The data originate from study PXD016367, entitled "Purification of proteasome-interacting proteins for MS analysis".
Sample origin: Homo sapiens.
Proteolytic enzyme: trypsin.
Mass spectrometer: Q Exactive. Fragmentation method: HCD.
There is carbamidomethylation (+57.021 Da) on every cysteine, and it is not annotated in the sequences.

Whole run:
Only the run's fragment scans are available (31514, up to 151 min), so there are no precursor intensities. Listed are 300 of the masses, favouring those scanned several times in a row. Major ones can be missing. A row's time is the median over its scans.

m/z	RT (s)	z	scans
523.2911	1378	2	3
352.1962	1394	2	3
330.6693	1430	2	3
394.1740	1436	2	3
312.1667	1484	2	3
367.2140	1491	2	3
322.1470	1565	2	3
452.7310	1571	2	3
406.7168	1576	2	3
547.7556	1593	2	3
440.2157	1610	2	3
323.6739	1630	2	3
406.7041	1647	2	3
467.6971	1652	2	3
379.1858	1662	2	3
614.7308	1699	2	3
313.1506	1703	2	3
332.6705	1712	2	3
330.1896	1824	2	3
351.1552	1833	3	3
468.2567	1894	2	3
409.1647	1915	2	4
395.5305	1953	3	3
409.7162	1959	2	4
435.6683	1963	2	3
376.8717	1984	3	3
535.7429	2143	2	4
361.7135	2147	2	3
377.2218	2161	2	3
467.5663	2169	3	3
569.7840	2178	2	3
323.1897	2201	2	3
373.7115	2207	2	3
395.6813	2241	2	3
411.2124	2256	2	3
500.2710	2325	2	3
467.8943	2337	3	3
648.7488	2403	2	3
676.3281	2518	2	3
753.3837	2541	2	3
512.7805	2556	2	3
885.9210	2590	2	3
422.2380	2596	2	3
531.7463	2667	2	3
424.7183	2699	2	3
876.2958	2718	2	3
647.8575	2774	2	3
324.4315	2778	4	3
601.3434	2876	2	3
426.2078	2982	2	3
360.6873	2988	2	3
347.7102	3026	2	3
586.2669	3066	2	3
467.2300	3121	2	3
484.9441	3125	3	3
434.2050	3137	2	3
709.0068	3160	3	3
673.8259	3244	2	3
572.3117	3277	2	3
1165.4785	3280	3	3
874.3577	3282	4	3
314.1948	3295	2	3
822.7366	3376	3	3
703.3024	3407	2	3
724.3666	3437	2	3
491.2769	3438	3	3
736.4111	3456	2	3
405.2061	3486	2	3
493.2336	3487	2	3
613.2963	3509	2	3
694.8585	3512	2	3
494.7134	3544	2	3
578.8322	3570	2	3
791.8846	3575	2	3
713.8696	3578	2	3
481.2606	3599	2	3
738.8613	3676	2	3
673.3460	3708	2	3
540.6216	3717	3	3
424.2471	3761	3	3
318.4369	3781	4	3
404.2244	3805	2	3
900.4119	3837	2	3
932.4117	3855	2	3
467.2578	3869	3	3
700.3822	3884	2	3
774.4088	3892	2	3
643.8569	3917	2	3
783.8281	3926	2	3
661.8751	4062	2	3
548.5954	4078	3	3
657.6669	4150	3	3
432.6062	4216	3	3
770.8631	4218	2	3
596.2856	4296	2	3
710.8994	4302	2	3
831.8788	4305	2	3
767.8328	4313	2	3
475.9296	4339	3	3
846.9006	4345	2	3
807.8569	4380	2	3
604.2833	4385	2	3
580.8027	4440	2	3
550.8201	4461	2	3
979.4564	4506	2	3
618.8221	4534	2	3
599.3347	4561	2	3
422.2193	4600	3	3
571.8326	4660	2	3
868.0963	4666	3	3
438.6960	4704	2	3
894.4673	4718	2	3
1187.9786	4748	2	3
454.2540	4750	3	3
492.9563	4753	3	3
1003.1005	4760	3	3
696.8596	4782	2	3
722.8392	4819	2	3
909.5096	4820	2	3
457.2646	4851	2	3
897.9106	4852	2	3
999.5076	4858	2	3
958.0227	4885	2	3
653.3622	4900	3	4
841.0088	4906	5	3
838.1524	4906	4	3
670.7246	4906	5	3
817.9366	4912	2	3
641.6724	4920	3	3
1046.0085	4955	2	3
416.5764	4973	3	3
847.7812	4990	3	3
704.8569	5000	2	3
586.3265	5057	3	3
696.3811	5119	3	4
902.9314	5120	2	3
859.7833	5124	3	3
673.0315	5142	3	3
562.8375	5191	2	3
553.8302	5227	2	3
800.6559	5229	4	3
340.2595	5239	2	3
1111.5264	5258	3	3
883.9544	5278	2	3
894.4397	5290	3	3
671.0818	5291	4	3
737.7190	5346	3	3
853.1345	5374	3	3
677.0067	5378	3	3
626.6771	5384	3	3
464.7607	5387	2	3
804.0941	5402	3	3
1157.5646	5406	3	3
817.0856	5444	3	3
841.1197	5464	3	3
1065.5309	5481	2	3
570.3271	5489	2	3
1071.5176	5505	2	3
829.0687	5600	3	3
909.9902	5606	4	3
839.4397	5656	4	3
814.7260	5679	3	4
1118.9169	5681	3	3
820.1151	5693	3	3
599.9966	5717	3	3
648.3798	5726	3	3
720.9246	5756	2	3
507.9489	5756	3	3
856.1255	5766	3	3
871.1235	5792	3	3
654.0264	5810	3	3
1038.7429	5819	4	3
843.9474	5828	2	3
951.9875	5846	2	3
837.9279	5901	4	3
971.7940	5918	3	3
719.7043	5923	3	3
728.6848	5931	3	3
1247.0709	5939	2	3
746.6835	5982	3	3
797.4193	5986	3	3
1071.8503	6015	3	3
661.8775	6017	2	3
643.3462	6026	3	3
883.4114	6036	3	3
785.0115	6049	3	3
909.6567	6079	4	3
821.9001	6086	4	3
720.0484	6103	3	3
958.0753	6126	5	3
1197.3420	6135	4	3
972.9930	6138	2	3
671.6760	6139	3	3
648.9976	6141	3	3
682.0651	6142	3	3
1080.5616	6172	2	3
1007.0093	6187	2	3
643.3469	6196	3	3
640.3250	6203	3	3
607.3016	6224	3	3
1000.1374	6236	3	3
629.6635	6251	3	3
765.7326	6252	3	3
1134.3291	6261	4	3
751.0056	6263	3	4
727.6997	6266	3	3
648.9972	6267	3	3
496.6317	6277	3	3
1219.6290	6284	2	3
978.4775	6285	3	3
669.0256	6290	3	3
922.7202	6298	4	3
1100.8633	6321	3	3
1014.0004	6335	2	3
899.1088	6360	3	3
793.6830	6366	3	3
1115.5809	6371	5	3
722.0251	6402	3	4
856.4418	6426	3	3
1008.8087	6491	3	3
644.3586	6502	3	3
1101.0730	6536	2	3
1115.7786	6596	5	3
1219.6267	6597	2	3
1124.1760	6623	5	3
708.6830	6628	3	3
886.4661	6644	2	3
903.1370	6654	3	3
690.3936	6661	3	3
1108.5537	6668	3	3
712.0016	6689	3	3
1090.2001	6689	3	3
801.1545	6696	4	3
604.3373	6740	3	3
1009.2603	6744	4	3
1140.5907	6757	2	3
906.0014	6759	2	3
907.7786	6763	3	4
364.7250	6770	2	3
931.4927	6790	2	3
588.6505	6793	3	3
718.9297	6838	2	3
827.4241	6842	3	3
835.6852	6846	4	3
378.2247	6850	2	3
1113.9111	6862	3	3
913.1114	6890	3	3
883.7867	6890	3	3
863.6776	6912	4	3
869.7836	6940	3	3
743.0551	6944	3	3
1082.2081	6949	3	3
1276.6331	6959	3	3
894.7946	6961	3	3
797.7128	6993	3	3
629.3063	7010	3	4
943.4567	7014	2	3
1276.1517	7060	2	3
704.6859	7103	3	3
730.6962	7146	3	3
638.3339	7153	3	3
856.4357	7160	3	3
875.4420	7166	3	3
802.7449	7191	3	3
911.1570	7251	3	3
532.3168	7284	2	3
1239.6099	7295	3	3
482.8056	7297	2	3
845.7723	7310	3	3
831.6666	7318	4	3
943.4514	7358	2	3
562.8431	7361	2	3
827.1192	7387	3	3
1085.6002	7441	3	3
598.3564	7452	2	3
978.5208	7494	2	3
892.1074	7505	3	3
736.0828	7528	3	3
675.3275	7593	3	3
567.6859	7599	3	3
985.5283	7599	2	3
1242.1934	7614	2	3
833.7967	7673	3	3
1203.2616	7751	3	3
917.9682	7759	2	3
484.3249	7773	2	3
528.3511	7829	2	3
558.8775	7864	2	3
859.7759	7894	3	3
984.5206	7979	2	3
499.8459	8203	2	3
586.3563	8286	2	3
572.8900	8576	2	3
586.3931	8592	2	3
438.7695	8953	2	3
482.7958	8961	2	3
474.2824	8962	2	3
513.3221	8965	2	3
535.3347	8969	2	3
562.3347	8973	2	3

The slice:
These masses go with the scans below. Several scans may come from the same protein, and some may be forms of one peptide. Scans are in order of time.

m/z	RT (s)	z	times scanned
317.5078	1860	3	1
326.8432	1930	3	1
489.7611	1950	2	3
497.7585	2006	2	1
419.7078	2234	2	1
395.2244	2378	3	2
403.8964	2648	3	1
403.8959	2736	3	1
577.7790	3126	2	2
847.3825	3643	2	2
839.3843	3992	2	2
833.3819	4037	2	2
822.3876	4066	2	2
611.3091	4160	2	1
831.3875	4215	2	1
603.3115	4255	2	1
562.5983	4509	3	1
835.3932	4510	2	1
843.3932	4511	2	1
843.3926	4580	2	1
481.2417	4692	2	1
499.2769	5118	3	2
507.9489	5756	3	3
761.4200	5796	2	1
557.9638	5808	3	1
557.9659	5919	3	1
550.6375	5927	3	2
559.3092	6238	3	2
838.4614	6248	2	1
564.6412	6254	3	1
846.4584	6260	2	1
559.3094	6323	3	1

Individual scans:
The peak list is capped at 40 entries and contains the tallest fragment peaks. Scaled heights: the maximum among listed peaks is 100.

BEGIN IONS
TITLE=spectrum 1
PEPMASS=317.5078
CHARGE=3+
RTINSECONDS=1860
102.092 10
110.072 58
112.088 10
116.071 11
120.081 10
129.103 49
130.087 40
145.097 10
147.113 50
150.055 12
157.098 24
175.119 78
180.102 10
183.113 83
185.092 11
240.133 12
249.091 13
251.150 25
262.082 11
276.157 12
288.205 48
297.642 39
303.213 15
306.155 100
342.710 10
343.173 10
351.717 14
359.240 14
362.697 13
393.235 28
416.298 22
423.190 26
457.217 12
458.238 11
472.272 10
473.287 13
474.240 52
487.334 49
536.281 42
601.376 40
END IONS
Candidates, best first:
1. TM[Oxidation]TNALRK 0.99
From: 26S proteasome non-ATPase regulatory subunit 3 (PSMD3, O43242)
Peak labels:
  147.113 y(1)
  303.213 y(2)
  416.298 y(3)
  487.334 y(4)
  601.376 y(5)
  351.717 y(6)++
  249.091 b(2)
  129.103 y(1)-H2O
  130.087 y(1)-NH3
  342.710 y(6)-H2O++
  185.092 b(2)-CH4SO
  112.088 imm(R-NH3)

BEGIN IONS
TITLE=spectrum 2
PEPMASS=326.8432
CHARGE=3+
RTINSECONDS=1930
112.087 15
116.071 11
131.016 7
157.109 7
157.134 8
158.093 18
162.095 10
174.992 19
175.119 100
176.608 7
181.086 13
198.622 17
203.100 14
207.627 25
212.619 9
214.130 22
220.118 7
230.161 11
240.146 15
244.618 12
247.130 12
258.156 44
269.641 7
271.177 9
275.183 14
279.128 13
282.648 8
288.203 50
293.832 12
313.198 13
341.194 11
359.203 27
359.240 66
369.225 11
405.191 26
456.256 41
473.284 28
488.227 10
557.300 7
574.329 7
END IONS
Candidates, best first:
1. RTM[Oxidation]TNALR 0.99
From: 26S proteasome non-ATPase regulatory subunit 3 (PSMD3, O43242)
Peak labels:
  175.119 y(1)
  288.203 y(2)
  359.240 y(3)
  473.284 y(4)
  574.329 y(5)
  258.156 b(2)
  405.191 b(3)
  203.100 b(3)++
  157.109 y(1)-H2O
  158.093 y(1)-NH3
  271.177 y(2)-NH3
  456.256 y(4)-NH3
  557.300 y(5)-NH3
  240.146 b(2)-H2O
  341.194 b(3)-CH4SO
  488.227 b(4)-H2O
  244.618 b(4)-H2O++
  230.161 a(2)
  112.087 imm(R-NH3)

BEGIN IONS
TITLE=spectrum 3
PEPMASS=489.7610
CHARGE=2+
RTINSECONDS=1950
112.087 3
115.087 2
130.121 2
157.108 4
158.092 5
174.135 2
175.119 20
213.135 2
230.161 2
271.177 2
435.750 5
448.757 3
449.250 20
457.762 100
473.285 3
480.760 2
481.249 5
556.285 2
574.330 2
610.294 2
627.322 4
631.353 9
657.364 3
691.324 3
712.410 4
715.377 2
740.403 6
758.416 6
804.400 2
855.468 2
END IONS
The same neutral mass as scan 2, at another charge and at about the same time. The peaks in common include that scan's y(1), y(4) and y(5).
Candidates, best first:
1. RTM[Oxidation]TNALR 0.99
From: 26S proteasome non-ATPase regulatory subunit 3 (PSMD3, O43242)
Peak labels:
  175.119 y(1)
  473.285 y(4)
  574.330 y(5)
  691.324 b(6)
  804.400 b(7)
  157.108 y(1)-H2O
  158.092 y(1)-NH3
  271.177 y(2)-NH3
  657.364 y(6)-CH4SO
  758.416 y(7)-CH4SO
  556.285 b(5)-CH4SO
  627.322 b(6)-CH4SO
  740.403 b(7)-CH4SO
  230.161 a(2)
  457.762 prec-CH4SO++
  480.760 prec-H2O++
  481.249 prec-NH3++
  112.087 imm(R-NH3)

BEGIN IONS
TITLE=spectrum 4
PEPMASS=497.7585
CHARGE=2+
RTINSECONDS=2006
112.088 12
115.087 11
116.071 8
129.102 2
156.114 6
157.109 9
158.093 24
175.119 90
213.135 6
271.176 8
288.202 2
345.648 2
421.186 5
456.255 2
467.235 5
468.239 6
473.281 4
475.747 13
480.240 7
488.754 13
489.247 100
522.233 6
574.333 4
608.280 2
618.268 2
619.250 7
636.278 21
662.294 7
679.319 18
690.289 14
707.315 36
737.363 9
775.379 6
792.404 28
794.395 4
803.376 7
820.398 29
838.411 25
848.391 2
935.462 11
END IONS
Compared with scan 2, the neutral mass is about 15.99 Da heavier. Recurring here: that scan's y(1), y(2), y(4) and y(5). Moved by the same mass: that scan's b(3) to 421.186.
Candidates, best first:
1. RTM[Dioxidation]TNALR 0.90
From: 26S proteasome non-ATPase regulatory subunit 3 (PSMD3, O43242)
Peak labels:
  175.119 y(1)
  288.202 y(2)
  473.281 y(4)
  574.333 y(5)
  737.363 y(6)
  838.411 y(7)
  421.186 b(3)
  522.233 b(4)
  636.278 b(5)
  707.315 b(6)
  820.398 b(7)
  157.109 y(1)-H2O
  158.093 y(1)-NH3
  271.176 y(2)-NH3
  456.255 y(4)-NH3
  618.268 b(5)-H2O
  619.250 b(5)-NH3
  690.289 b(6)-NH3
  345.648 b(6)-NH3++
  803.376 b(7)-NH3
  608.280 a(5)
  679.319 a(6)
  792.404 a(7)
  488.754 prec-H2O++
  489.247 prec-NH3++
  112.088 imm(R-NH3)

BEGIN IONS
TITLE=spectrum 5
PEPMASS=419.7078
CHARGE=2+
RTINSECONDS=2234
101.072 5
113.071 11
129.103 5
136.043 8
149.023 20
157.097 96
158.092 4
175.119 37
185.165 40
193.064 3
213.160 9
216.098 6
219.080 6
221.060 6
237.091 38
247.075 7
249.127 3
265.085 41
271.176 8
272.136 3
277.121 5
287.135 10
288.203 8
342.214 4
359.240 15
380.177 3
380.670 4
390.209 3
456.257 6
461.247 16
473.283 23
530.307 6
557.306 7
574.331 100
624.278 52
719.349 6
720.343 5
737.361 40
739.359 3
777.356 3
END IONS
Compared with scan 4, this peptide measures about 156.10 Da lighter. The peaks in common include scan 4's y(1), y(2), y(4), y(5) and y(6). Moved by the same mass: that scan's b(3) to 265.085 (b(2) here).
Candidates, best first:
1. TM[Dioxidation]TNALR 0.90
From: 26S proteasome non-ATPase regulatory subunit 3 (PSMD3, O43242)
Peak labels:
  175.119 y(1)
  288.203 y(2)
  359.240 y(3)
  473.283 y(4)
  574.331 y(5)
  737.361 y(6)
  265.085 b(2)
  158.092 y(1)-NH3
  271.176 y(2)-NH3
  342.214 y(3)-NH3
  456.257 y(4)-NH3
  557.306 y(5)-NH3
  719.349 y(6)-H2O
  247.075 b(2)-H2O
  237.091 a(2)
  216.098 int. TN
  287.135 int. TNA

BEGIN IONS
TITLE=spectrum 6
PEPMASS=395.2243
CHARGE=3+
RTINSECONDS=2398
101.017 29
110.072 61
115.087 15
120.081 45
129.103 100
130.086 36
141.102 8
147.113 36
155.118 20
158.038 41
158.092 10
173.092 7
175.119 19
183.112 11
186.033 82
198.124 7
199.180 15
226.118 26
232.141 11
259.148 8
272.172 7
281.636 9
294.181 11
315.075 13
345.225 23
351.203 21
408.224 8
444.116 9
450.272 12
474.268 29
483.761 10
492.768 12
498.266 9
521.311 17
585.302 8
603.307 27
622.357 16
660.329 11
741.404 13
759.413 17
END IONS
Candidates, best first:
1. KAPQHTAVGFK 0.99
From: 26S proteasome non-ATPase regulatory subunit 3 (PSMD3, O43242)
Peak labels:
  147.113 y(1)
  294.181 y(2)
  351.203 y(3)
  450.272 y(4)
  521.311 y(5)
  622.357 y(6)
  759.413 y(7)
  492.768 y(9)++
  129.103 y(1)-H2O
  130.086 y(1)-NH3
  741.404 y(7)-H2O
  483.761 y(9)-H2O++
  183.112 b(2)-NH3
  408.224 b(4)-NH3
  110.072 imm(H)
  120.081 imm(F)

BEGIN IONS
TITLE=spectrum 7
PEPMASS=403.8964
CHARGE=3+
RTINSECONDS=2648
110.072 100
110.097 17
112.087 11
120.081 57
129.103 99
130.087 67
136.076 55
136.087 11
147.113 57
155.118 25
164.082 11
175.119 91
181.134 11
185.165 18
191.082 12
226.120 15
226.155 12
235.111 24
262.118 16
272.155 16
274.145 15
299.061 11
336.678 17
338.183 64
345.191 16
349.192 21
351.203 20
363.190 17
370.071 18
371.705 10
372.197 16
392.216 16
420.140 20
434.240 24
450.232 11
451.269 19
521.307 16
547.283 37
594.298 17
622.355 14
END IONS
Relative to scan 6, the neutral mass is about 26.02 Da heavier. Recurring here: that scan's y(1), y(3), y(5) and y(6).
Candidates, best first:
1. [Delta:H(2)C(2)]-KAPQHTAVGFK 0.85
From: 26S proteasome non-ATPase regulatory subunit 3 (PSMD3, O43242)
Peak labels:
  147.113 y(1)
  351.203 y(3)
  521.307 y(5)
  622.355 y(6)
  155.118 b(1)
  226.155 b(2)
  451.269 b(4)
  345.191 b(6)++
  129.103 y(1)-H2O
  130.087 y(1)-NH3
  434.240 b(4)-NH3
  336.678 b(6)-NH3++
  371.705 b(7)-H2O++
  372.197 b(7)-NH3++
  226.120 int. PQ
  110.072 imm(H)
  120.081 imm(F)

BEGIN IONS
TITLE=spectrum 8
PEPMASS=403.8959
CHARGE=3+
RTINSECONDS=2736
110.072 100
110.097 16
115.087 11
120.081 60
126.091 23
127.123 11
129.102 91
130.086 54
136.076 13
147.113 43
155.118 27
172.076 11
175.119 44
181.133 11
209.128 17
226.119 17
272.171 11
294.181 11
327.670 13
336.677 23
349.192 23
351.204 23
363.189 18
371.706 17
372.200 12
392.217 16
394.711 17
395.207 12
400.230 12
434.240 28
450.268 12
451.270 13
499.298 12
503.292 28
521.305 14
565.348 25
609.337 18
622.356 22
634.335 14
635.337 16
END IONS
Same precursor as scan 7. Shared peaks include scan 7's b(1), b(4), y(1), y(3), y(5) and y(6).
Candidates, best first:
1. [Delta:H(2)C(2)]-KAPQHTAVGFK 0.85
From: 26S proteasome non-ATPase regulatory subunit 3 (PSMD3, O43242)
Peak labels:
  147.113 y(1)
  294.181 y(2)
  351.204 y(3)
  450.268 y(4)
  521.305 y(5)
  622.356 y(6)
  155.118 b(1)
  451.270 b(4)
  129.102 y(1)-H2O
  130.086 y(1)-NH3
  209.128 b(2)-NH3
  434.240 b(4)-NH3
  336.677 b(6)-NH3++
  371.706 b(7)-H2O++
  372.200 b(7)-NH3++
  127.123 a(1)
  226.119 int. PQ
  634.335 int. PQHTAV
  110.072 imm(H)
  120.081 imm(F)

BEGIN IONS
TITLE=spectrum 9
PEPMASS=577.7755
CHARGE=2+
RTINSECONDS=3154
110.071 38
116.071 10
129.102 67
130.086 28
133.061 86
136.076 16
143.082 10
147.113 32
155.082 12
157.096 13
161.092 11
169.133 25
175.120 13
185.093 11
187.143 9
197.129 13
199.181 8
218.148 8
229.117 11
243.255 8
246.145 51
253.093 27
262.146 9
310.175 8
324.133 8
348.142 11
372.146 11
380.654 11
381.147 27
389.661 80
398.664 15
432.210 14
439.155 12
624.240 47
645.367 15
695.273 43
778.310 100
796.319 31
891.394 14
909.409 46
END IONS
Candidates, best first:
1. HDADGQATLLN 0.99
From: 26S proteasome non-ATPase regulatory subunit 3 (PSMD3, O43242)
Peak labels:
  133.061 y(1)
  246.145 y(2)
  253.093 b(2)
  324.133 b(3)
  439.155 b(4)
  624.240 b(6)
  695.273 b(7)
  348.142 b(7)++
  796.319 b(8)
  398.664 b(8)++
  909.409 b(9)
  229.117 y(2)-NH3
  778.310 b(8)-H2O
  389.661 b(8)-H2O++
  891.394 b(9)-H2O
  110.071 imm(H)

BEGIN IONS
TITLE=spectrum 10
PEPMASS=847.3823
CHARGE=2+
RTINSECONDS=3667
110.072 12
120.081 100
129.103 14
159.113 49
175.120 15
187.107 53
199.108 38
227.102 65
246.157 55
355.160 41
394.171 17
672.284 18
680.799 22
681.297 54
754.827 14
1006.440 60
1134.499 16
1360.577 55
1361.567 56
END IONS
Candidates, best first:
1. SVFPEQANNNEW[Dioxidation]AR 0.35
From: 26S proteasome non-ATPase regulatory subunit 3 (PSMD3, O43242), if the peptide is right
Peak labels:
  175.120 y(1)
  246.157 y(2)
  1006.440 y(8)
  1134.499 y(9)
  1360.577 y(11)
  680.799 y(11)++
  187.107 b(2)
  672.284 y(11)-NH3++
  159.113 a(2)
  199.108 int. PE-CO
  227.102 int. PE
  355.160 int. PEQ
  120.081 imm(F)

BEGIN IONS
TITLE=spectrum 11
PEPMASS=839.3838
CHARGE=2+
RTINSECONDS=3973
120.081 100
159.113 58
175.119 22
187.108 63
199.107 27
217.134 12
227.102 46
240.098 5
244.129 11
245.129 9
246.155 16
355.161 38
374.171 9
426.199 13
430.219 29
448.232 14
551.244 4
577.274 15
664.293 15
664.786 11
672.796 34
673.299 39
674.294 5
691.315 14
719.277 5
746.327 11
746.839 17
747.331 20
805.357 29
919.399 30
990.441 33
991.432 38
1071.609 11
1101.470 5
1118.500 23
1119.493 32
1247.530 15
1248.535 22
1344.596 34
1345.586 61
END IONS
Candidates, best first:
1. SVFPEQANNNEW[Oxidation]AR 0.90
From: 26S proteasome non-ATPase regulatory subunit 3 (PSMD3, O43242)
Peak labels:
  175.119 y(1)
  246.155 y(2)
  448.232 y(3)
  577.274 y(4)
  691.315 y(5)
  805.357 y(6)
  919.399 y(7)
  990.441 y(8)
  1118.500 y(9)
  1247.530 y(10)
  1344.596 y(11)
  672.796 y(11)++
  746.327 y(12)++
  187.108 b(2)
  430.219 y(3)-H2O
  673.299 y(5)-H2O
  674.294 y(5)-NH3
  1101.470 y(9)-NH3
  551.244 y(9)-NH3++
  664.293 y(11)-NH3++
  159.113 a(2)
  199.107 int. PE-CO
  217.134 int. FP-CO
  227.102 int. PE
  245.129 int. FP
  355.161 int. PEQ
  374.171 int. FPE
  426.199 int. PEQA
  120.081 imm(F)
  1248.535 y(10) M+1

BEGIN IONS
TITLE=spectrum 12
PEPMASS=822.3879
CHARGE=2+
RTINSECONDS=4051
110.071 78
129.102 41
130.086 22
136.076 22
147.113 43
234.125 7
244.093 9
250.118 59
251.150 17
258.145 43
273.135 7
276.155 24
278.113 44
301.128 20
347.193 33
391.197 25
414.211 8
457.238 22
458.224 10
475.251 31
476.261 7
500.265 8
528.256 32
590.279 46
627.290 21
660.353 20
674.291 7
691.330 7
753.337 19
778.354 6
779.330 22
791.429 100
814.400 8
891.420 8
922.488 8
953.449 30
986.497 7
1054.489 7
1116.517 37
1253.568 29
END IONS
Candidates, best first:
1. NYLHYSLYDQAEK 0.99
From: 26S proteasome non-ATPase regulatory subunit 3 (PSMD3, O43242)
Peak labels:
  147.113 y(1)
  276.155 y(2)
  347.193 y(3)
  475.251 y(4)
  590.279 y(5)
  753.337 y(6)
  953.449 y(8)
  1116.517 y(9)
  1253.568 y(10)
  627.290 y(10)++
  278.113 b(2)
  391.197 b(3)
  528.256 b(4)
  691.330 b(5)
  778.354 b(6)
  891.420 b(7)
  1054.489 b(8)
  129.102 y(1)-H2O
  130.086 y(1)-NH3
  258.145 y(2)-H2O
  457.238 y(4)-H2O
  458.224 y(4)-NH3
  674.291 b(5)-NH3
  250.118 a(2)
  244.093 int. DQ
  251.150 int. LH
  273.135 int. HY-CO
  301.128 int. HY
  414.211 int. YLH
  110.071 imm(H)
  136.076 imm(Y)

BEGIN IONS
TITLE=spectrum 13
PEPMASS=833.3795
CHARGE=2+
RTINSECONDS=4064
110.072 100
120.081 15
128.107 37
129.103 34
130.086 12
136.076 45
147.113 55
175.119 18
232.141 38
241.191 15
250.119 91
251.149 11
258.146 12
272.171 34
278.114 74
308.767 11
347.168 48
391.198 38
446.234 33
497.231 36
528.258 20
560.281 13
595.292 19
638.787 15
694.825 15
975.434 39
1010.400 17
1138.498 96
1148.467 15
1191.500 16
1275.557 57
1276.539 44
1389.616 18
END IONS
Compared with scan 12, the neutral mass is about 21.98 Da heavier. Recurring here: scan 12's b(2), b(3), b(4) and y(1). Moved by the same mass: scan 12's y(4) to 497.231, y(8) to 975.434, y(9) to 1138.498, y(10) to 1275.557.
Candidates, best first:
1. NYLHYSLYDQAEK and a sodium ion in place of a proton (+21.982 Da), position not fixed by the fragments 0.90
From: 26S proteasome non-ATPase regulatory subunit 3 (PSMD3, O43242)
Peak labels:
  147.113 y(1)
  497.231 y(4)
  975.434 y(8)
  1138.498 y(9)
  1275.557 y(10)
  694.825 y(11)++
  278.114 b(2)
  391.198 b(3)
  528.258 b(4)
  129.103 y(1)-H2O
  130.086 y(1)-NH3
  250.119 a(2)
  251.149 int. LH
  110.072 imm(H)
  136.076 imm(Y)

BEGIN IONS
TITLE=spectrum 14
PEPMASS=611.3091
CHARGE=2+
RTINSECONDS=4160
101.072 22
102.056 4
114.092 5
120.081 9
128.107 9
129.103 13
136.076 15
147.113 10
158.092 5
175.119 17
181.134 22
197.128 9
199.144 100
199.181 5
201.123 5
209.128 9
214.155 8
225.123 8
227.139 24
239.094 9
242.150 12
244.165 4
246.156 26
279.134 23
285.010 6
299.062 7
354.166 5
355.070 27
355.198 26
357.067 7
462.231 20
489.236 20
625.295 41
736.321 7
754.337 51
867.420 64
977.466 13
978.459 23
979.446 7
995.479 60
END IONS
Candidates, best first:
1. [Acetyl]-AIQLEYSEAR 0.80
From: 26S proteasome non-ATPase regulatory subunit 3 (PSMD3, O43242), if the peptide is right
Peak labels:
  175.119 y(1)
  246.156 y(2)
  462.231 y(4)
  625.295 y(5)
  754.337 y(6)
  867.420 y(7)
  995.479 y(8)
  227.139 b(2)
  355.198 b(3)
  158.092 y(1)-NH3
  736.321 y(6)-H2O
  977.466 y(8)-H2O
  978.459 y(8)-NH3
  489.236 y(8)-H2O++
  209.128 b(2)-H2O
  199.144 a(2)
  214.155 int. IQ-CO
  242.150 int. IQ
  101.072 imm(Q)
  102.056 imm(E)
  136.076 imm(Y)

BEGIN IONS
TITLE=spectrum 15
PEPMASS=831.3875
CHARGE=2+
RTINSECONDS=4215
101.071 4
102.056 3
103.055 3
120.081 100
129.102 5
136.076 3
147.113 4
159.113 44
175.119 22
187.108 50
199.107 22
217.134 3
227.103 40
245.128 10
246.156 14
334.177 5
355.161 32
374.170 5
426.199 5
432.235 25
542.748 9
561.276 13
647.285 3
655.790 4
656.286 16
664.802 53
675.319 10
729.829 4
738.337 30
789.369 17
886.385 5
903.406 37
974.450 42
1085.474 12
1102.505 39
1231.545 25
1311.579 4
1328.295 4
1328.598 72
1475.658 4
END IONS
Relative to scan 11, the neutral mass is about 15.99 Da lighter. Recurring here: scan 11's b(2), y(1) and y(2). Moved by the same mass: that scan's y(3) to 432.235, y(4) to 561.276, y(5) to 675.319, y(6) to 789.369, y(7) to 903.406.
Candidates, best first:
1. SVFPEQANNNEWAR 0.99
From: 26S proteasome non-ATPase regulatory subunit 3 (PSMD3, O43242)
Peak labels:
  175.119 y(1)
  246.156 y(2)
  432.235 y(3)
  561.276 y(4)
  675.319 y(5)
  789.369 y(6)
  903.406 y(7)
  974.450 y(8)
  1102.505 y(9)
  1231.545 y(10)
  1328.598 y(11)
  664.802 y(11)++
  1475.658 y(12)
  738.337 y(12)++
  187.108 b(2)
  334.177 b(3)
  886.385 y(7)-NH3
  1085.474 y(9)-NH3
  542.748 y(9)-H2O++
  1311.579 y(11)-NH3
  656.286 y(11)-NH3++
  729.829 y(12)-NH3++
  159.113 a(2)
  199.107 int. PE-CO
  217.134 int. FP-CO
  227.103 int. PE
  245.128 int. FP
  355.161 int. PEQ
  374.170 int. FPE
  426.199 int. PEQA
  101.071 imm(Q)
  102.056 imm(E)
  120.081 imm(F)

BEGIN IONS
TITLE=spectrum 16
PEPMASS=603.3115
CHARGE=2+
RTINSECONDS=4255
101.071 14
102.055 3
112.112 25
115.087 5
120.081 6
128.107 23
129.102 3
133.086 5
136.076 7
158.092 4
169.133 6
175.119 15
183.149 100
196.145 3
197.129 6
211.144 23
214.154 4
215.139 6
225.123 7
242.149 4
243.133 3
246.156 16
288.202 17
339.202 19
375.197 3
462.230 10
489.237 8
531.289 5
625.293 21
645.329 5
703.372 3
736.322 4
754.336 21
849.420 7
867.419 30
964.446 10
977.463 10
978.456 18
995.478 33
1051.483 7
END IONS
Candidates, best first:
1. [Delta:H(2)C(2)]-AIQLEYSEAR 0.85
From: 26S proteasome non-ATPase regulatory subunit 3 (PSMD3, O43242)
Peak labels:
  175.119 y(1)
  246.156 y(2)
  375.197 y(3)
  462.230 y(4)
  625.293 y(5)
  754.336 y(6)
  867.419 y(7)
  995.478 y(8)
  211.144 b(2)
  339.202 b(3)
  158.092 y(1)-NH3
  736.322 y(6)-H2O
  977.463 y(8)-H2O
  978.456 y(8)-NH3
  489.237 y(8)-H2O++
  183.149 a(2)
  214.154 int. IQ-CO
  215.139 int. LE-CO
  225.123 int. LE-H2O
  242.149 int. IQ
  243.133 int. LE
  101.071 imm(Q)
  102.055 imm(E)
  136.076 imm(Y)

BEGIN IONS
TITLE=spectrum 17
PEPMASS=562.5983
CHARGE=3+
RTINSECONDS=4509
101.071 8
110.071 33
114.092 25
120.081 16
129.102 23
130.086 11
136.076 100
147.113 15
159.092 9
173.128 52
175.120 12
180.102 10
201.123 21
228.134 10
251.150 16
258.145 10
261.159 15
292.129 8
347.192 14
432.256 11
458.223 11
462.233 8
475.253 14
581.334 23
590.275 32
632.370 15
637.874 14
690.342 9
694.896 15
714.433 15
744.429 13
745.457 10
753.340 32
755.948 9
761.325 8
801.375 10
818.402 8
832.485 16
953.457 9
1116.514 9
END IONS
Relative to scan 12, the neutral mass is about 42.01 Da heavier. Shared peaks include that scan's y(1), y(3), y(4), y(5), y(6), y(8) and y(9).
Candidates, best first:
1. [Acetyl]-NYLHYSLYDQAEK 0.80
From: 26S proteasome non-ATPase regulatory subunit 3 (PSMD3, O43242), if the peptide is right
Peak labels:
  147.113 y(1)
  347.192 y(3)
  475.253 y(4)
  590.275 y(5)
  753.340 y(6)
  953.457 y(8)
  1116.514 y(9)
  129.102 y(1)-H2O
  130.086 y(1)-NH3
  258.145 y(2)-H2O
  458.223 y(4)-NH3
  292.129 a(2)
  173.128 int. SL-CO
  201.123 int. SL
  251.150 int. LH
  101.071 imm(Q)
  110.071 imm(H)
  136.076 imm(Y)

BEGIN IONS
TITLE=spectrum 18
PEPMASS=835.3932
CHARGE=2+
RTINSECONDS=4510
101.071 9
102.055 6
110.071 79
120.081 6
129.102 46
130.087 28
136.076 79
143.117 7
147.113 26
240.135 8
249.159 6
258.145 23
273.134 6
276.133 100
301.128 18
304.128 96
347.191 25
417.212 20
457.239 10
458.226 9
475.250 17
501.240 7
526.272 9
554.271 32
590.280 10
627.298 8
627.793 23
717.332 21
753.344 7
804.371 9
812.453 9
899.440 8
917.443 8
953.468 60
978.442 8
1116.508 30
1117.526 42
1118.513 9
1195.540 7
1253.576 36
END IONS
Relative to scan 12, this peptide measures about 26.01 Da heavier. Shared peaks include scan 12's y(3), y(4), y(5), y(6), y(8), y(9), y(10) and y(10)++. Moved by the same mass: scan 12's b(2) to 304.128, b(3) to 417.212, b(4) to 554.271, b(5) to 717.332, b(6) to 804.371.
Candidates, best first:
1. [Delta:H(2)C(2)]-NYLHYSLYDQAEK 0.85
From: 26S proteasome non-ATPase regulatory subunit 3 (PSMD3, O43242)
Peak labels:
  147.113 y(1)
  347.191 y(3)
  475.250 y(4)
  590.280 y(5)
  753.344 y(6)
  953.468 y(8)
  1116.508 y(9)
  1253.576 y(10)
  627.298 y(10)++
  304.128 b(2)
  417.212 b(3)
  554.271 b(4)
  717.332 b(5)
  804.371 b(6)
  917.443 b(7)
  1195.540 b(9)
  129.102 y(1)-H2O
  130.087 y(1)-NH3
  258.145 y(2)-H2O
  457.239 y(4)-H2O
  458.226 y(4)-NH3
  899.440 b(7)-H2O
  276.133 a(2)
  273.134 int. HY-CO
  301.128 int. HY
  101.071 imm(Q)
  102.055 imm(E)
  110.071 imm(H)
  136.076 imm(Y)

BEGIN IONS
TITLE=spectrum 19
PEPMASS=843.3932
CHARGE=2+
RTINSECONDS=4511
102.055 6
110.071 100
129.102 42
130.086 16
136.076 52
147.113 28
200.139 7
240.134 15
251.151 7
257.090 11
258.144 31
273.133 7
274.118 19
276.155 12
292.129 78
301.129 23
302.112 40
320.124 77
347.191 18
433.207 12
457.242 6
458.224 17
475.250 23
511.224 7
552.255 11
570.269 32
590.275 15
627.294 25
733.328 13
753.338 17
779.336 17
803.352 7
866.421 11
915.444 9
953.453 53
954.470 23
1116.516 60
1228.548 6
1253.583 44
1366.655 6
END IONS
Relative to scan 12, this peptide measures about 42.01 Da heavier. Recurring here: that scan's y(3), y(4), y(5), y(6), y(8), y(9), y(10) and y(10)++. Moved by the same mass: that scan's b(2) to 320.124, b(3) to 433.207, b(4) to 570.269, b(5) to 733.328.
Candidates, best first:
1. [Acetyl]-NYLHYSLYDQAEK 0.90
From: 26S proteasome non-ATPase regulatory subunit 3 (PSMD3, O43242)
Peak labels:
  147.113 y(1)
  276.155 y(2)
  347.191 y(3)
  475.250 y(4)
  590.275 y(5)
  753.338 y(6)
  866.421 y(7)
  953.453 y(8)
  1116.516 y(9)
  1253.583 y(10)
  627.294 y(10)++
  1366.655 y(11)
  320.124 b(2)
  433.207 b(3)
  570.269 b(4)
  733.328 b(5)
  129.102 y(1)-H2O
  130.086 y(1)-NH3
  258.144 y(2)-H2O
  457.242 y(4)-H2O
  458.224 y(4)-NH3
  302.112 b(2)-H2O
  552.255 b(4)-H2O
  915.444 b(7)-H2O
  292.129 a(2)
  251.151 int. LH
  273.133 int. HY-CO
  301.129 int. HY
  102.055 imm(E)
  110.071 imm(H)
  136.076 imm(Y)

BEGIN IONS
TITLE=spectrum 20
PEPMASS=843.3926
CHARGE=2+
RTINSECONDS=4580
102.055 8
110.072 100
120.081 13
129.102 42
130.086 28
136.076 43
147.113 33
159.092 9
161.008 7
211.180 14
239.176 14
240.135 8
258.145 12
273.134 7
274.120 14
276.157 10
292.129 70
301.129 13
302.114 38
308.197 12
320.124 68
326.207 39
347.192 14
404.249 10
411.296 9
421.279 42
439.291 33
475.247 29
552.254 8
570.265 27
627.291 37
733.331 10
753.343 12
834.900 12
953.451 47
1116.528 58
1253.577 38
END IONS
Same precursor as scan 19. Shared peaks include scan 19's y(2), y(3), y(4), y(6), y(8), y(9), y(10) and y(10)++.
Candidates, best first:
1. [Acetyl]-NYLHYSLYDQAEK 0.85
From: 26S proteasome non-ATPase regulatory subunit 3 (PSMD3, O43242)
Peak labels:
  147.113 y(1)
  276.157 y(2)
  347.192 y(3)
  475.247 y(4)
  753.343 y(6)
  953.451 y(8)
  1116.528 y(9)
  1253.577 y(10)
  627.291 y(10)++
  320.124 b(2)
  570.265 b(4)
  733.331 b(5)
  129.102 y(1)-H2O
  130.086 y(1)-NH3
  258.145 y(2)-H2O
  302.114 b(2)-H2O
  552.254 b(4)-H2O
  292.129 a(2)
  273.134 int. HY-CO
  301.129 int. HY
  102.055 imm(E)
  110.072 imm(H)
  136.076 imm(Y)

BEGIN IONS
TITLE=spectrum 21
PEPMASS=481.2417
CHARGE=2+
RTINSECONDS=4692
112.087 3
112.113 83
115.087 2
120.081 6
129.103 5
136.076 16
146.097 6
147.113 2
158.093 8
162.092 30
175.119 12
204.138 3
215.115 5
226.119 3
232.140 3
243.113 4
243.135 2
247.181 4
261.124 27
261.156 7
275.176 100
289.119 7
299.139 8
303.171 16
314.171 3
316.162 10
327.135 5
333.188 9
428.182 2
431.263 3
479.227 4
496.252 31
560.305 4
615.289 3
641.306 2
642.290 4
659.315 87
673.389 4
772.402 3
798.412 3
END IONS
Candidates, best first:
1. [Delta:H(2)C(2)]-YLYYTGR 0.80
From: 26S proteasome non-ATPase regulatory subunit 3 (PSMD3, O43242), if the peptide is right
Peak labels:
  175.119 y(1)
  232.140 y(2)
  333.188 y(3)
  496.252 y(4)
  659.315 y(5)
  772.402 y(6)
  303.171 b(2)
  158.093 y(1)-NH3
  215.115 y(2)-NH3
  316.162 y(3)-NH3
  479.227 y(4)-NH3
  641.306 y(5)-H2O
  642.290 y(5)-NH3
  162.092 a(1)
  275.176 a(2)
  299.139 int. YY-CO
  327.135 int. YY
  428.182 int. YYT
  112.087 imm(R-NH3)
  136.076 imm(Y)

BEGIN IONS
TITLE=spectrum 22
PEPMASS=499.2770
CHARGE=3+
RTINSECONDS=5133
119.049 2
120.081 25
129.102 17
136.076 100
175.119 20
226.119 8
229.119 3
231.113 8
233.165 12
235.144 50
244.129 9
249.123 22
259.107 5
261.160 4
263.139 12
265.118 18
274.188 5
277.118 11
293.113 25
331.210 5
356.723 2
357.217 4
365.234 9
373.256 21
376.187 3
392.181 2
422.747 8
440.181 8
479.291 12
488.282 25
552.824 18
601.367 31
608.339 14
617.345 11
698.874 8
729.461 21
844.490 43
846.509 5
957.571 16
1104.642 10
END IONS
Candidates, best first:
1. VYEFLDKLDVVR 0.99
From: 26S proteasome non-ATPase regulatory subunit 3 (PSMD3, O43242)
Peak labels:
  175.119 y(1)
  274.188 y(2)
  373.256 y(3)
  488.282 y(4)
  601.367 y(5)
  729.461 y(6)
  365.234 y(6)++
  844.490 y(7)
  422.747 y(7)++
  957.571 y(8)
  479.291 y(8)++
  1104.642 y(9)
  552.824 y(9)++
  617.345 y(10)++
  698.874 y(11)++
  263.139 b(2)
  392.181 b(3)
  356.723 y(6)-NH3++
  608.339 y(10)-H2O++
  235.144 a(2)
  229.119 int. LD
  233.165 int. FL-CO
  244.129 int. DK
  249.123 int. EF-CO
  259.107 int. EF-H2O
  261.160 int. FL
  265.118 int. YE-CO
  277.118 int. EF
  293.113 int. YE
  376.187 int. FLD
  440.181 int. YEF
  120.081 imm(F)
  136.076 imm(Y)

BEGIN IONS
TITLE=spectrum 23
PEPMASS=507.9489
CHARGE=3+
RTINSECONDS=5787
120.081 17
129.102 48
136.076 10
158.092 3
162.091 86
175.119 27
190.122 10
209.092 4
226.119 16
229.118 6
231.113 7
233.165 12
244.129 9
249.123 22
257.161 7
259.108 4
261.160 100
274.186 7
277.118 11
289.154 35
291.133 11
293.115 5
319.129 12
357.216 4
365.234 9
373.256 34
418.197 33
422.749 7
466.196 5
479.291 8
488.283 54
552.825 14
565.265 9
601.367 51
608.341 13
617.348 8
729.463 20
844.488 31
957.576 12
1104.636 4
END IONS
Relative to scan 22, the neutral mass is about 26.02 Da heavier. The peaks in common include that scan's y(6)++, y(7), y(7)++, y(8), y(8)++, y(9), y(9)++ and y(10)++. Shifted by that mass: that scan's b(2) to 289.154, b(3) to 418.197.
Candidates, best first:
1. [Delta:H(2)C(2)]-VYEFLDKLDVVR 0.85
From: 26S proteasome non-ATPase regulatory subunit 3 (PSMD3, O43242)
Peak labels:
  175.119 y(1)
  274.186 y(2)
  373.256 y(3)
  488.283 y(4)
  601.367 y(5)
  729.463 y(6)
  365.234 y(6)++
  844.488 y(7)
  422.749 y(7)++
  957.576 y(8)
  479.291 y(8)++
  1104.636 y(9)
  552.825 y(9)++
  617.348 y(10)++
  289.154 b(2)
  418.197 b(3)
  565.265 b(4)
  158.092 y(1)-NH3
  257.161 y(2)-NH3
  608.341 y(10)-H2O++
  261.160 a(2)
  229.118 int. LD
  244.129 int. DK
  249.123 int. EF-CO
  259.108 int. EF-H2O
  277.118 int. EF
  293.115 int. YE
  357.216 int. LDK
  120.081 imm(F)
  136.076 imm(Y)

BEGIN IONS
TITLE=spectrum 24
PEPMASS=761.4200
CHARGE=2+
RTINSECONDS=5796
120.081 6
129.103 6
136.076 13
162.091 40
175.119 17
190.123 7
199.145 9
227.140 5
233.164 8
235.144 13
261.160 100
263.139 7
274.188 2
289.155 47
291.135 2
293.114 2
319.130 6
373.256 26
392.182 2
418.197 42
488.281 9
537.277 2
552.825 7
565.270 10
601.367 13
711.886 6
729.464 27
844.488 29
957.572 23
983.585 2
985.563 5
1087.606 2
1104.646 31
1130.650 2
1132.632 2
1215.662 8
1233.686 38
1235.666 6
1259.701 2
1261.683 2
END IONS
Candidates, best first:
1. [Delta:H(2)C(2)]-VYEFLDKLDVVR 0.40
From: 26S proteasome non-ATPase regulatory subunit 3 (PSMD3, O43242), if the peptide is right
Peak labels:
  175.119 y(1)
  274.188 y(2)
  373.256 y(3)
  488.281 y(4)
  601.367 y(5)
  729.464 y(6)
  844.488 y(7)
  957.572 y(8)
  1104.646 y(9)
  552.825 y(9)++
  1233.686 y(10)
  289.155 b(2)
  418.197 b(3)
  565.270 b(4)
  1087.606 y(9)-NH3
  1215.662 y(10)-H2O
  261.160 a(2)
  199.145 int. VV
  293.114 int. YE
  120.081 imm(F)
  136.076 imm(Y)

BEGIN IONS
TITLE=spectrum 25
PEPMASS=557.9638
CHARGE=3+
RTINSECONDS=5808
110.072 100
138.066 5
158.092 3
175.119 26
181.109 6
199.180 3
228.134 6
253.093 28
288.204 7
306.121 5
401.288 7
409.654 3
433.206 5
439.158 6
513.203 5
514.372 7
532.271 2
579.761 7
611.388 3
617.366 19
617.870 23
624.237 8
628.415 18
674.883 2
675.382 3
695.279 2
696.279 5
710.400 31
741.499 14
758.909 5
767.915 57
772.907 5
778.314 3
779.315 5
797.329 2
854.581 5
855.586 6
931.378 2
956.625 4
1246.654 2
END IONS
Candidates, best first: not identified

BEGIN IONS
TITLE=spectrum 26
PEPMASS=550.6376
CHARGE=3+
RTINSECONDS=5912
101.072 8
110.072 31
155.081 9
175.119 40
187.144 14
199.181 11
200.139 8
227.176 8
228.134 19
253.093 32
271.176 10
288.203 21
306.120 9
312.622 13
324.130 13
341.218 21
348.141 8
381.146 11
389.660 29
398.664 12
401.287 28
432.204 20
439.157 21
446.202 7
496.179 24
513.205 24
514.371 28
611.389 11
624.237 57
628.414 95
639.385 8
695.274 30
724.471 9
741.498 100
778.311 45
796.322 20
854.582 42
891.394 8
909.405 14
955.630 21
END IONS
Compared with scan 9, the neutral mass is about 495.35 Da heavier. Recurring here: scan 9's b(3), b(4), b(6), b(7), b(7)++, b(8), b(8)++ and b(9). Moved by the same mass: that scan's y(1) to 628.414 (y(5) here), y(2) to 741.498 (y(6) here).
Candidates, best first:
1. HDADGQATLLNLLLR 0.99
From: 26S proteasome non-ATPase regulatory subunit 3 (PSMD3, O43242)
Peak labels:
  175.119 y(1)
  288.203 y(2)
  401.287 y(3)
  514.371 y(4)
  628.414 y(5)
  741.498 y(6)
  854.582 y(7)
  955.630 y(8)
  253.093 b(2)
  324.130 b(3)
  439.157 b(4)
  496.179 b(5)
  624.237 b(6)
  312.622 b(6)++
  695.274 b(7)
  348.141 b(7)++
  796.322 b(8)
  398.664 b(8)++
  909.405 b(9)
  271.176 y(2)-NH3
  611.389 y(5)-NH3
  724.471 y(6)-NH3
  306.120 b(3)-H2O
  778.311 b(8)-H2O
  389.660 b(8)-H2O++
  891.394 b(9)-H2O
  446.202 b(9)-H2O++
  199.181 int. LL-CO
  200.139 int. LN-CO
  227.176 int. LL
  228.134 int. LN
  341.218 int. LLN
  101.072 imm(Q)
  110.072 imm(H)

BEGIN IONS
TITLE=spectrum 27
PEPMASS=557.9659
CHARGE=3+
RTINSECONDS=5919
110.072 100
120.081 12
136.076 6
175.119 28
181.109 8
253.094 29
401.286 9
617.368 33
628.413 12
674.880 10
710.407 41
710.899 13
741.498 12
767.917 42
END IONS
Against scan 26, the neutral mass is about 21.98 Da heavier. Shared peaks include that scan's b(2), y(1), y(3), y(5) and y(6).
Candidates, best first:
1. HDADGQATLLNLLLR with a sodium ion in place of a proton (+21.982 Da); the site is not settled 0.90
From: 26S proteasome non-ATPase regulatory subunit 3 (PSMD3, O43242)
Peak labels:
  175.119 y(1)
  401.286 y(3)
  628.413 y(5)
  741.498 y(6)
  674.880 y(12)++
  710.407 y(13)++
  767.917 y(14)++
  253.094 b(2)
  110.072 imm(H)

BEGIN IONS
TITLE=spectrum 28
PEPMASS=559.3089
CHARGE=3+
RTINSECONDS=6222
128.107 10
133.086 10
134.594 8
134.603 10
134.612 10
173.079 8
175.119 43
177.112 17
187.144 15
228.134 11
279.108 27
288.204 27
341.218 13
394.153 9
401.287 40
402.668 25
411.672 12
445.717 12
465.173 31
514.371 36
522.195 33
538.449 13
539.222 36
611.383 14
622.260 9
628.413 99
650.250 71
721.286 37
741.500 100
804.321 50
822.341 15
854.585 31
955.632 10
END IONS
Relative to scan 26, the neutral mass is about 26.01 Da heavier. Recurring here: scan 26's y(1), y(2), y(3), y(4), y(5), y(6), y(7) and y(8). Moved by the same mass: that scan's b(2) to 279.108, b(4) to 465.173, b(5) to 522.195, b(6) to 650.250, b(7) to 721.286.
Candidates, best first:
1. [Delta:H(2)C(2)]-HDADGQATLLNLLLR 0.80
From: 26S proteasome non-ATPase regulatory subunit 3 (PSMD3, O43242), if the peptide is right
Peak labels:
  175.119 y(1)
  288.204 y(2)
  401.287 y(3)
  514.371 y(4)
  628.413 y(5)
  741.500 y(6)
  854.585 y(7)
  955.632 y(8)
  279.108 b(2)
  465.173 b(4)
  522.195 b(5)
  650.250 b(6)
  721.286 b(7)
  822.341 b(8)
  411.672 b(8)++
  611.383 y(5)-NH3
  804.321 b(8)-H2O
  402.668 b(8)-H2O++
  622.260 a(6)
  228.134 int. LN
  341.218 int. LLN

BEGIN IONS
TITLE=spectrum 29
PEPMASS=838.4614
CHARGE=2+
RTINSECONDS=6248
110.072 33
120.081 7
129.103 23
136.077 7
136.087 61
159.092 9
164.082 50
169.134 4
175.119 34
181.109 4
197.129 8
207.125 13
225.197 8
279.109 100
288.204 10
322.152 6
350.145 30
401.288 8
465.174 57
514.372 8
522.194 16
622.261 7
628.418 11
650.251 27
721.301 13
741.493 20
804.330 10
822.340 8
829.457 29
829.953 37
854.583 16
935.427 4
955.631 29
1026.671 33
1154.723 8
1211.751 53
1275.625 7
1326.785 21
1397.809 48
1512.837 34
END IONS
Against scan 26, this peptide measures about 26.02 Da heavier. Shared peaks include scan 26's y(1), y(2), y(3), y(4), y(5), y(6), y(7) and y(8). Moved by the same mass: scan 26's b(2) to 279.109, b(3) to 350.145, b(4) to 465.174, b(5) to 522.194, b(6) to 650.251.
Candidates, best first:
1. [Delta:H(2)C(2)]-HDADGQATLLNLLLR 0.90
From: 26S proteasome non-ATPase regulatory subunit 3 (PSMD3, O43242)
Peak labels:
  175.119 y(1)
  288.204 y(2)
  401.288 y(3)
  514.372 y(4)
  628.418 y(5)
  741.493 y(6)
  854.583 y(7)
  955.631 y(8)
  1026.671 y(9)
  1154.723 y(10)
  1211.751 y(11)
  1326.785 y(12)
  1397.809 y(13)
  1512.837 y(14)
  164.082 b(1)
  279.109 b(2)
  350.145 b(3)
  465.174 b(4)
  522.194 b(5)
  650.251 b(6)
  721.301 b(7)
  822.340 b(8)
  935.427 b(9)
  1275.625 b(12)
  804.330 b(8)-H2O
  136.087 a(1)
  322.152 a(3)
  622.261 a(6)
  829.457 prec-H2O++
  829.953 prec-NH3++
  110.072 imm(H)

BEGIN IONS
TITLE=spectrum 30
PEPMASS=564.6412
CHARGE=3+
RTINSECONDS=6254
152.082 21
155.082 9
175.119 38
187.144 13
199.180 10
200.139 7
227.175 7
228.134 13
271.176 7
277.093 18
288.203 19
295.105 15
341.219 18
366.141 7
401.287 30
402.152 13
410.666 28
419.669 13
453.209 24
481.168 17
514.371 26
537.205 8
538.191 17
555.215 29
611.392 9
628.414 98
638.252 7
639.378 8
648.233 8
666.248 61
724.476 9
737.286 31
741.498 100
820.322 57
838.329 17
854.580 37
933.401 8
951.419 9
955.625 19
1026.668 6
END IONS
Against scan 26, the neutral mass is about 42.01 Da heavier. Recurring here: that scan's y(1), y(2), y(3), y(4), y(5), y(6), y(7) and y(8). Moved by the same mass: scan 26's b(2) to 295.105, b(3) to 366.141, b(4) to 481.168, b(5) to 538.191, b(6) to 666.248.
Candidates, best first:
1. [Acetyl]-HDADGQATLLNLLLR 0.80
From: 26S proteasome non-ATPase regulatory subunit 3 (PSMD3, O43242), if the peptide is right
Peak labels:
  175.119 y(1)
  288.203 y(2)
  401.287 y(3)
  514.371 y(4)
  628.414 y(5)
  741.498 y(6)
  854.580 y(7)
  955.625 y(8)
  1026.668 y(9)
  295.105 b(2)
  366.141 b(3)
  481.168 b(4)
  538.191 b(5)
  666.248 b(6)
  737.286 b(7)
  838.329 b(8)
  419.669 b(8)++
  951.419 b(9)
  271.176 y(2)-NH3
  611.392 y(5)-NH3
  724.476 y(6)-NH3
  277.093 b(2)-H2O
  648.233 b(6)-H2O
  820.322 b(8)-H2O
  410.666 b(8)-H2O++
  933.401 b(9)-H2O
  152.082 a(1)
  638.252 a(6)
  199.180 int. LL-CO
  200.139 int. LN-CO
  227.175 int. LL
  228.134 int. LN
  341.219 int. LLN

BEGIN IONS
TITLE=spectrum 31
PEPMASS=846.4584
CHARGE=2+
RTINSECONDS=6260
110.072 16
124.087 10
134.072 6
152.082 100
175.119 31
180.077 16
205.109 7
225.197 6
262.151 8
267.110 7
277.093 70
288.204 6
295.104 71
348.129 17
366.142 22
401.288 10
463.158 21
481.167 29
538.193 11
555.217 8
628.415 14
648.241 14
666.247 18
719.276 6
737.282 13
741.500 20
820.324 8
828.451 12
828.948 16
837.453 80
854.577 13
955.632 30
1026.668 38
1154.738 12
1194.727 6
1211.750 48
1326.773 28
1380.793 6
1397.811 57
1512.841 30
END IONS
Against scan 26, the neutral mass is about 42.01 Da heavier. The peaks in common include that scan's y(1), y(2), y(3), y(5), y(6), y(7) and y(8). Moved by the same mass: scan 26's b(2) to 295.104, b(3) to 366.142, b(4) to 481.167, b(5) to 538.193, b(6) to 666.247.
Candidates, best first:
1. [Acetyl]-HDADGQATLLNLLLR 0.90
From: 26S proteasome non-ATPase regulatory subunit 3 (PSMD3, O43242)
Peak labels:
  175.119 y(1)
  288.204 y(2)
  401.288 y(3)
  628.415 y(5)
  741.500 y(6)
  854.577 y(7)
  955.632 y(8)
  1026.668 y(9)
  1154.738 y(10)
  1211.750 y(11)
  1326.773 y(12)
  1397.811 y(13)
  1512.841 y(14)
  180.077 b(1)
  295.104 b(2)
  366.142 b(3)
  481.167 b(4)
  538.193 b(5)
  666.247 b(6)
  737.282 b(7)
  1194.727 y(11)-NH3
  1380.793 y(13)-NH3
  277.093 b(2)-H2O
  348.129 b(3)-H2O
  463.158 b(4)-H2O
  648.241 b(6)-H2O
  719.276 b(7)-H2O
  820.324 b(8)-H2O
  152.082 a(1)
  267.110 a(2)
  837.453 prec-H2O++
  110.072 imm(H)

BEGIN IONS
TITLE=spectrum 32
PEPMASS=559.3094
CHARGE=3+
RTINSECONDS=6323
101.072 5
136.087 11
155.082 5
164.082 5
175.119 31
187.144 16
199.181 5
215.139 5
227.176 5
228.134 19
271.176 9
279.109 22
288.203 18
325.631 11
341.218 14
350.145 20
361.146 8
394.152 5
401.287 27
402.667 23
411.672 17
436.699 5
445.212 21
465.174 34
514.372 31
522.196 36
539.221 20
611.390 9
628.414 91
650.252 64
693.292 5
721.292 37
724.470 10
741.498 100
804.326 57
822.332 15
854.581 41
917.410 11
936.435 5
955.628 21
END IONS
Same neutral mass as scan 29, in a different charge state. The peaks in common include scan 29's y(1), y(2), y(3), y(4), y(5), y(6), y(7) and y(8).
Candidates, best first:
1. [Delta:H(2)C(2)]-HDADGQATLLNLLLR 0.85
From: 26S proteasome non-ATPase regulatory subunit 3 (PSMD3, O43242)
Peak labels:
  175.119 y(1)
  288.203 y(2)
  401.287 y(3)
  514.372 y(4)
  628.414 y(5)
  741.498 y(6)
  854.581 y(7)
  955.628 y(8)
  164.082 b(1)
  279.109 b(2)
  350.145 b(3)
  465.174 b(4)
  522.196 b(5)
  650.252 b(6)
  325.631 b(6)++
  721.292 b(7)
  361.146 b(7)++
  822.332 b(8)
  411.672 b(8)++
  271.176 y(2)-NH3
  611.390 y(5)-NH3
  724.470 y(6)-NH3
  804.326 b(8)-H2O
  402.667 b(8)-H2O++
  917.410 b(9)-H2O
  136.087 a(1)
  693.292 a(7)
  187.144 int. TL-CO
  199.181 int. LL-CO
  215.139 int. TL
  227.176 int. LL
  228.134 int. LN
  341.218 int. LLN
  101.072 imm(Q)

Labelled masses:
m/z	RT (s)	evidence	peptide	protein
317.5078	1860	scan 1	TM[Oxidation]TNALRK	PSMD3
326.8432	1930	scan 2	RTM[Oxidation]TNALR	PSMD3
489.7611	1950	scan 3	RTM[Oxidation]TNALR	PSMD3
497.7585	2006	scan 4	RTM[Dioxidation]TNALR	PSMD3
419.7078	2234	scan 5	TM[Dioxidation]TNALR	PSMD3
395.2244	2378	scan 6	KAPQHTAVGFK	PSMD3
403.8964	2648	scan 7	[Delta:H(2)C(2)]-KAPQHTAVGFK	PSMD3
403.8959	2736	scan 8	[Delta:H(2)C(2)]-KAPQHTAVGFK	PSMD3
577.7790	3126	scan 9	HDADGQATLLN	PSMD3
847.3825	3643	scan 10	SVFPEQANNNEW[Dioxidation]AR (only a guess)	PSMD3, if the peptide is right
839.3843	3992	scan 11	SVFPEQANNNEW[Oxidation]AR	PSMD3
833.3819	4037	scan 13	NYLHYSLYDQAEK + a sodium ion in place of a proton (+21.982 Da) (site open)	PSMD3
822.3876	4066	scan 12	NYLHYSLYDQAEK	PSMD3
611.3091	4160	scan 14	[Acetyl]-AIQLEYSEAR (uncertain)	PSMD3, if the peptide is right
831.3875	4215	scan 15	SVFPEQANNNEWAR	PSMD3
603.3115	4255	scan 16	[Delta:H(2)C(2)]-AIQLEYSEAR	PSMD3
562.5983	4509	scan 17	[Acetyl]-NYLHYSLYDQAEK (uncertain)	PSMD3, if the peptide is right
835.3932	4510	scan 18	[Delta:H(2)C(2)]-NYLHYSLYDQAEK	PSMD3
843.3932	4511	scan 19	[Acetyl]-NYLHYSLYDQAEK	PSMD3
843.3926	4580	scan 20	[Acetyl]-NYLHYSLYDQAEK	PSMD3
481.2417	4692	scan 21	[Delta:H(2)C(2)]-YLYYTGR (uncertain)	PSMD3, if the peptide is right
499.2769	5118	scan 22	VYEFLDKLDVVR	PSMD3
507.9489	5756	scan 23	[Delta:H(2)C(2)]-VYEFLDKLDVVR	PSMD3
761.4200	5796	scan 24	[Delta:H(2)C(2)]-VYEFLDKLDVVR (only a guess)	PSMD3, if the peptide is right
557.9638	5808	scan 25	unknown	-
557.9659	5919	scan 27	HDADGQATLLNLLLR, carrying a sodium ion in place of a proton (+21.982 Da) at an undetermined site	PSMD3
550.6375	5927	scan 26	HDADGQATLLNLLLR	PSMD3
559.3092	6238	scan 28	[Delta:H(2)C(2)]-HDADGQATLLNLLLR (uncertain)	PSMD3, if the peptide is right
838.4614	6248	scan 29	[Delta:H(2)C(2)]-HDADGQATLLNLLLR	PSMD3
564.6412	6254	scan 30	[Acetyl]-HDADGQATLLNLLLR (uncertain)	PSMD3, if the peptide is right
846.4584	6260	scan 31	[Acetyl]-HDADGQATLLNLLLR	PSMD3
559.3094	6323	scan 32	[Delta:H(2)C(2)]-HDADGQATLLNLLLR	PSMD3

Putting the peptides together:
- Scans 1, 2, 3, 4, 5, 6, 7, 8, 9, 11, 12, 13, 15, 16, 18, 19, 20, 22, 23, 26, 27, 29, 31 and 32: 10 peptides of 26S proteasome non-ATPase regulatory subunit 3 (PSMD3, O43242). These scans cover residues 217-228, 242-269, 274-287 and 297-325 of its 534 residues. Scans 10, 14, 17, 21, 24, 28 and 30 may belong here too.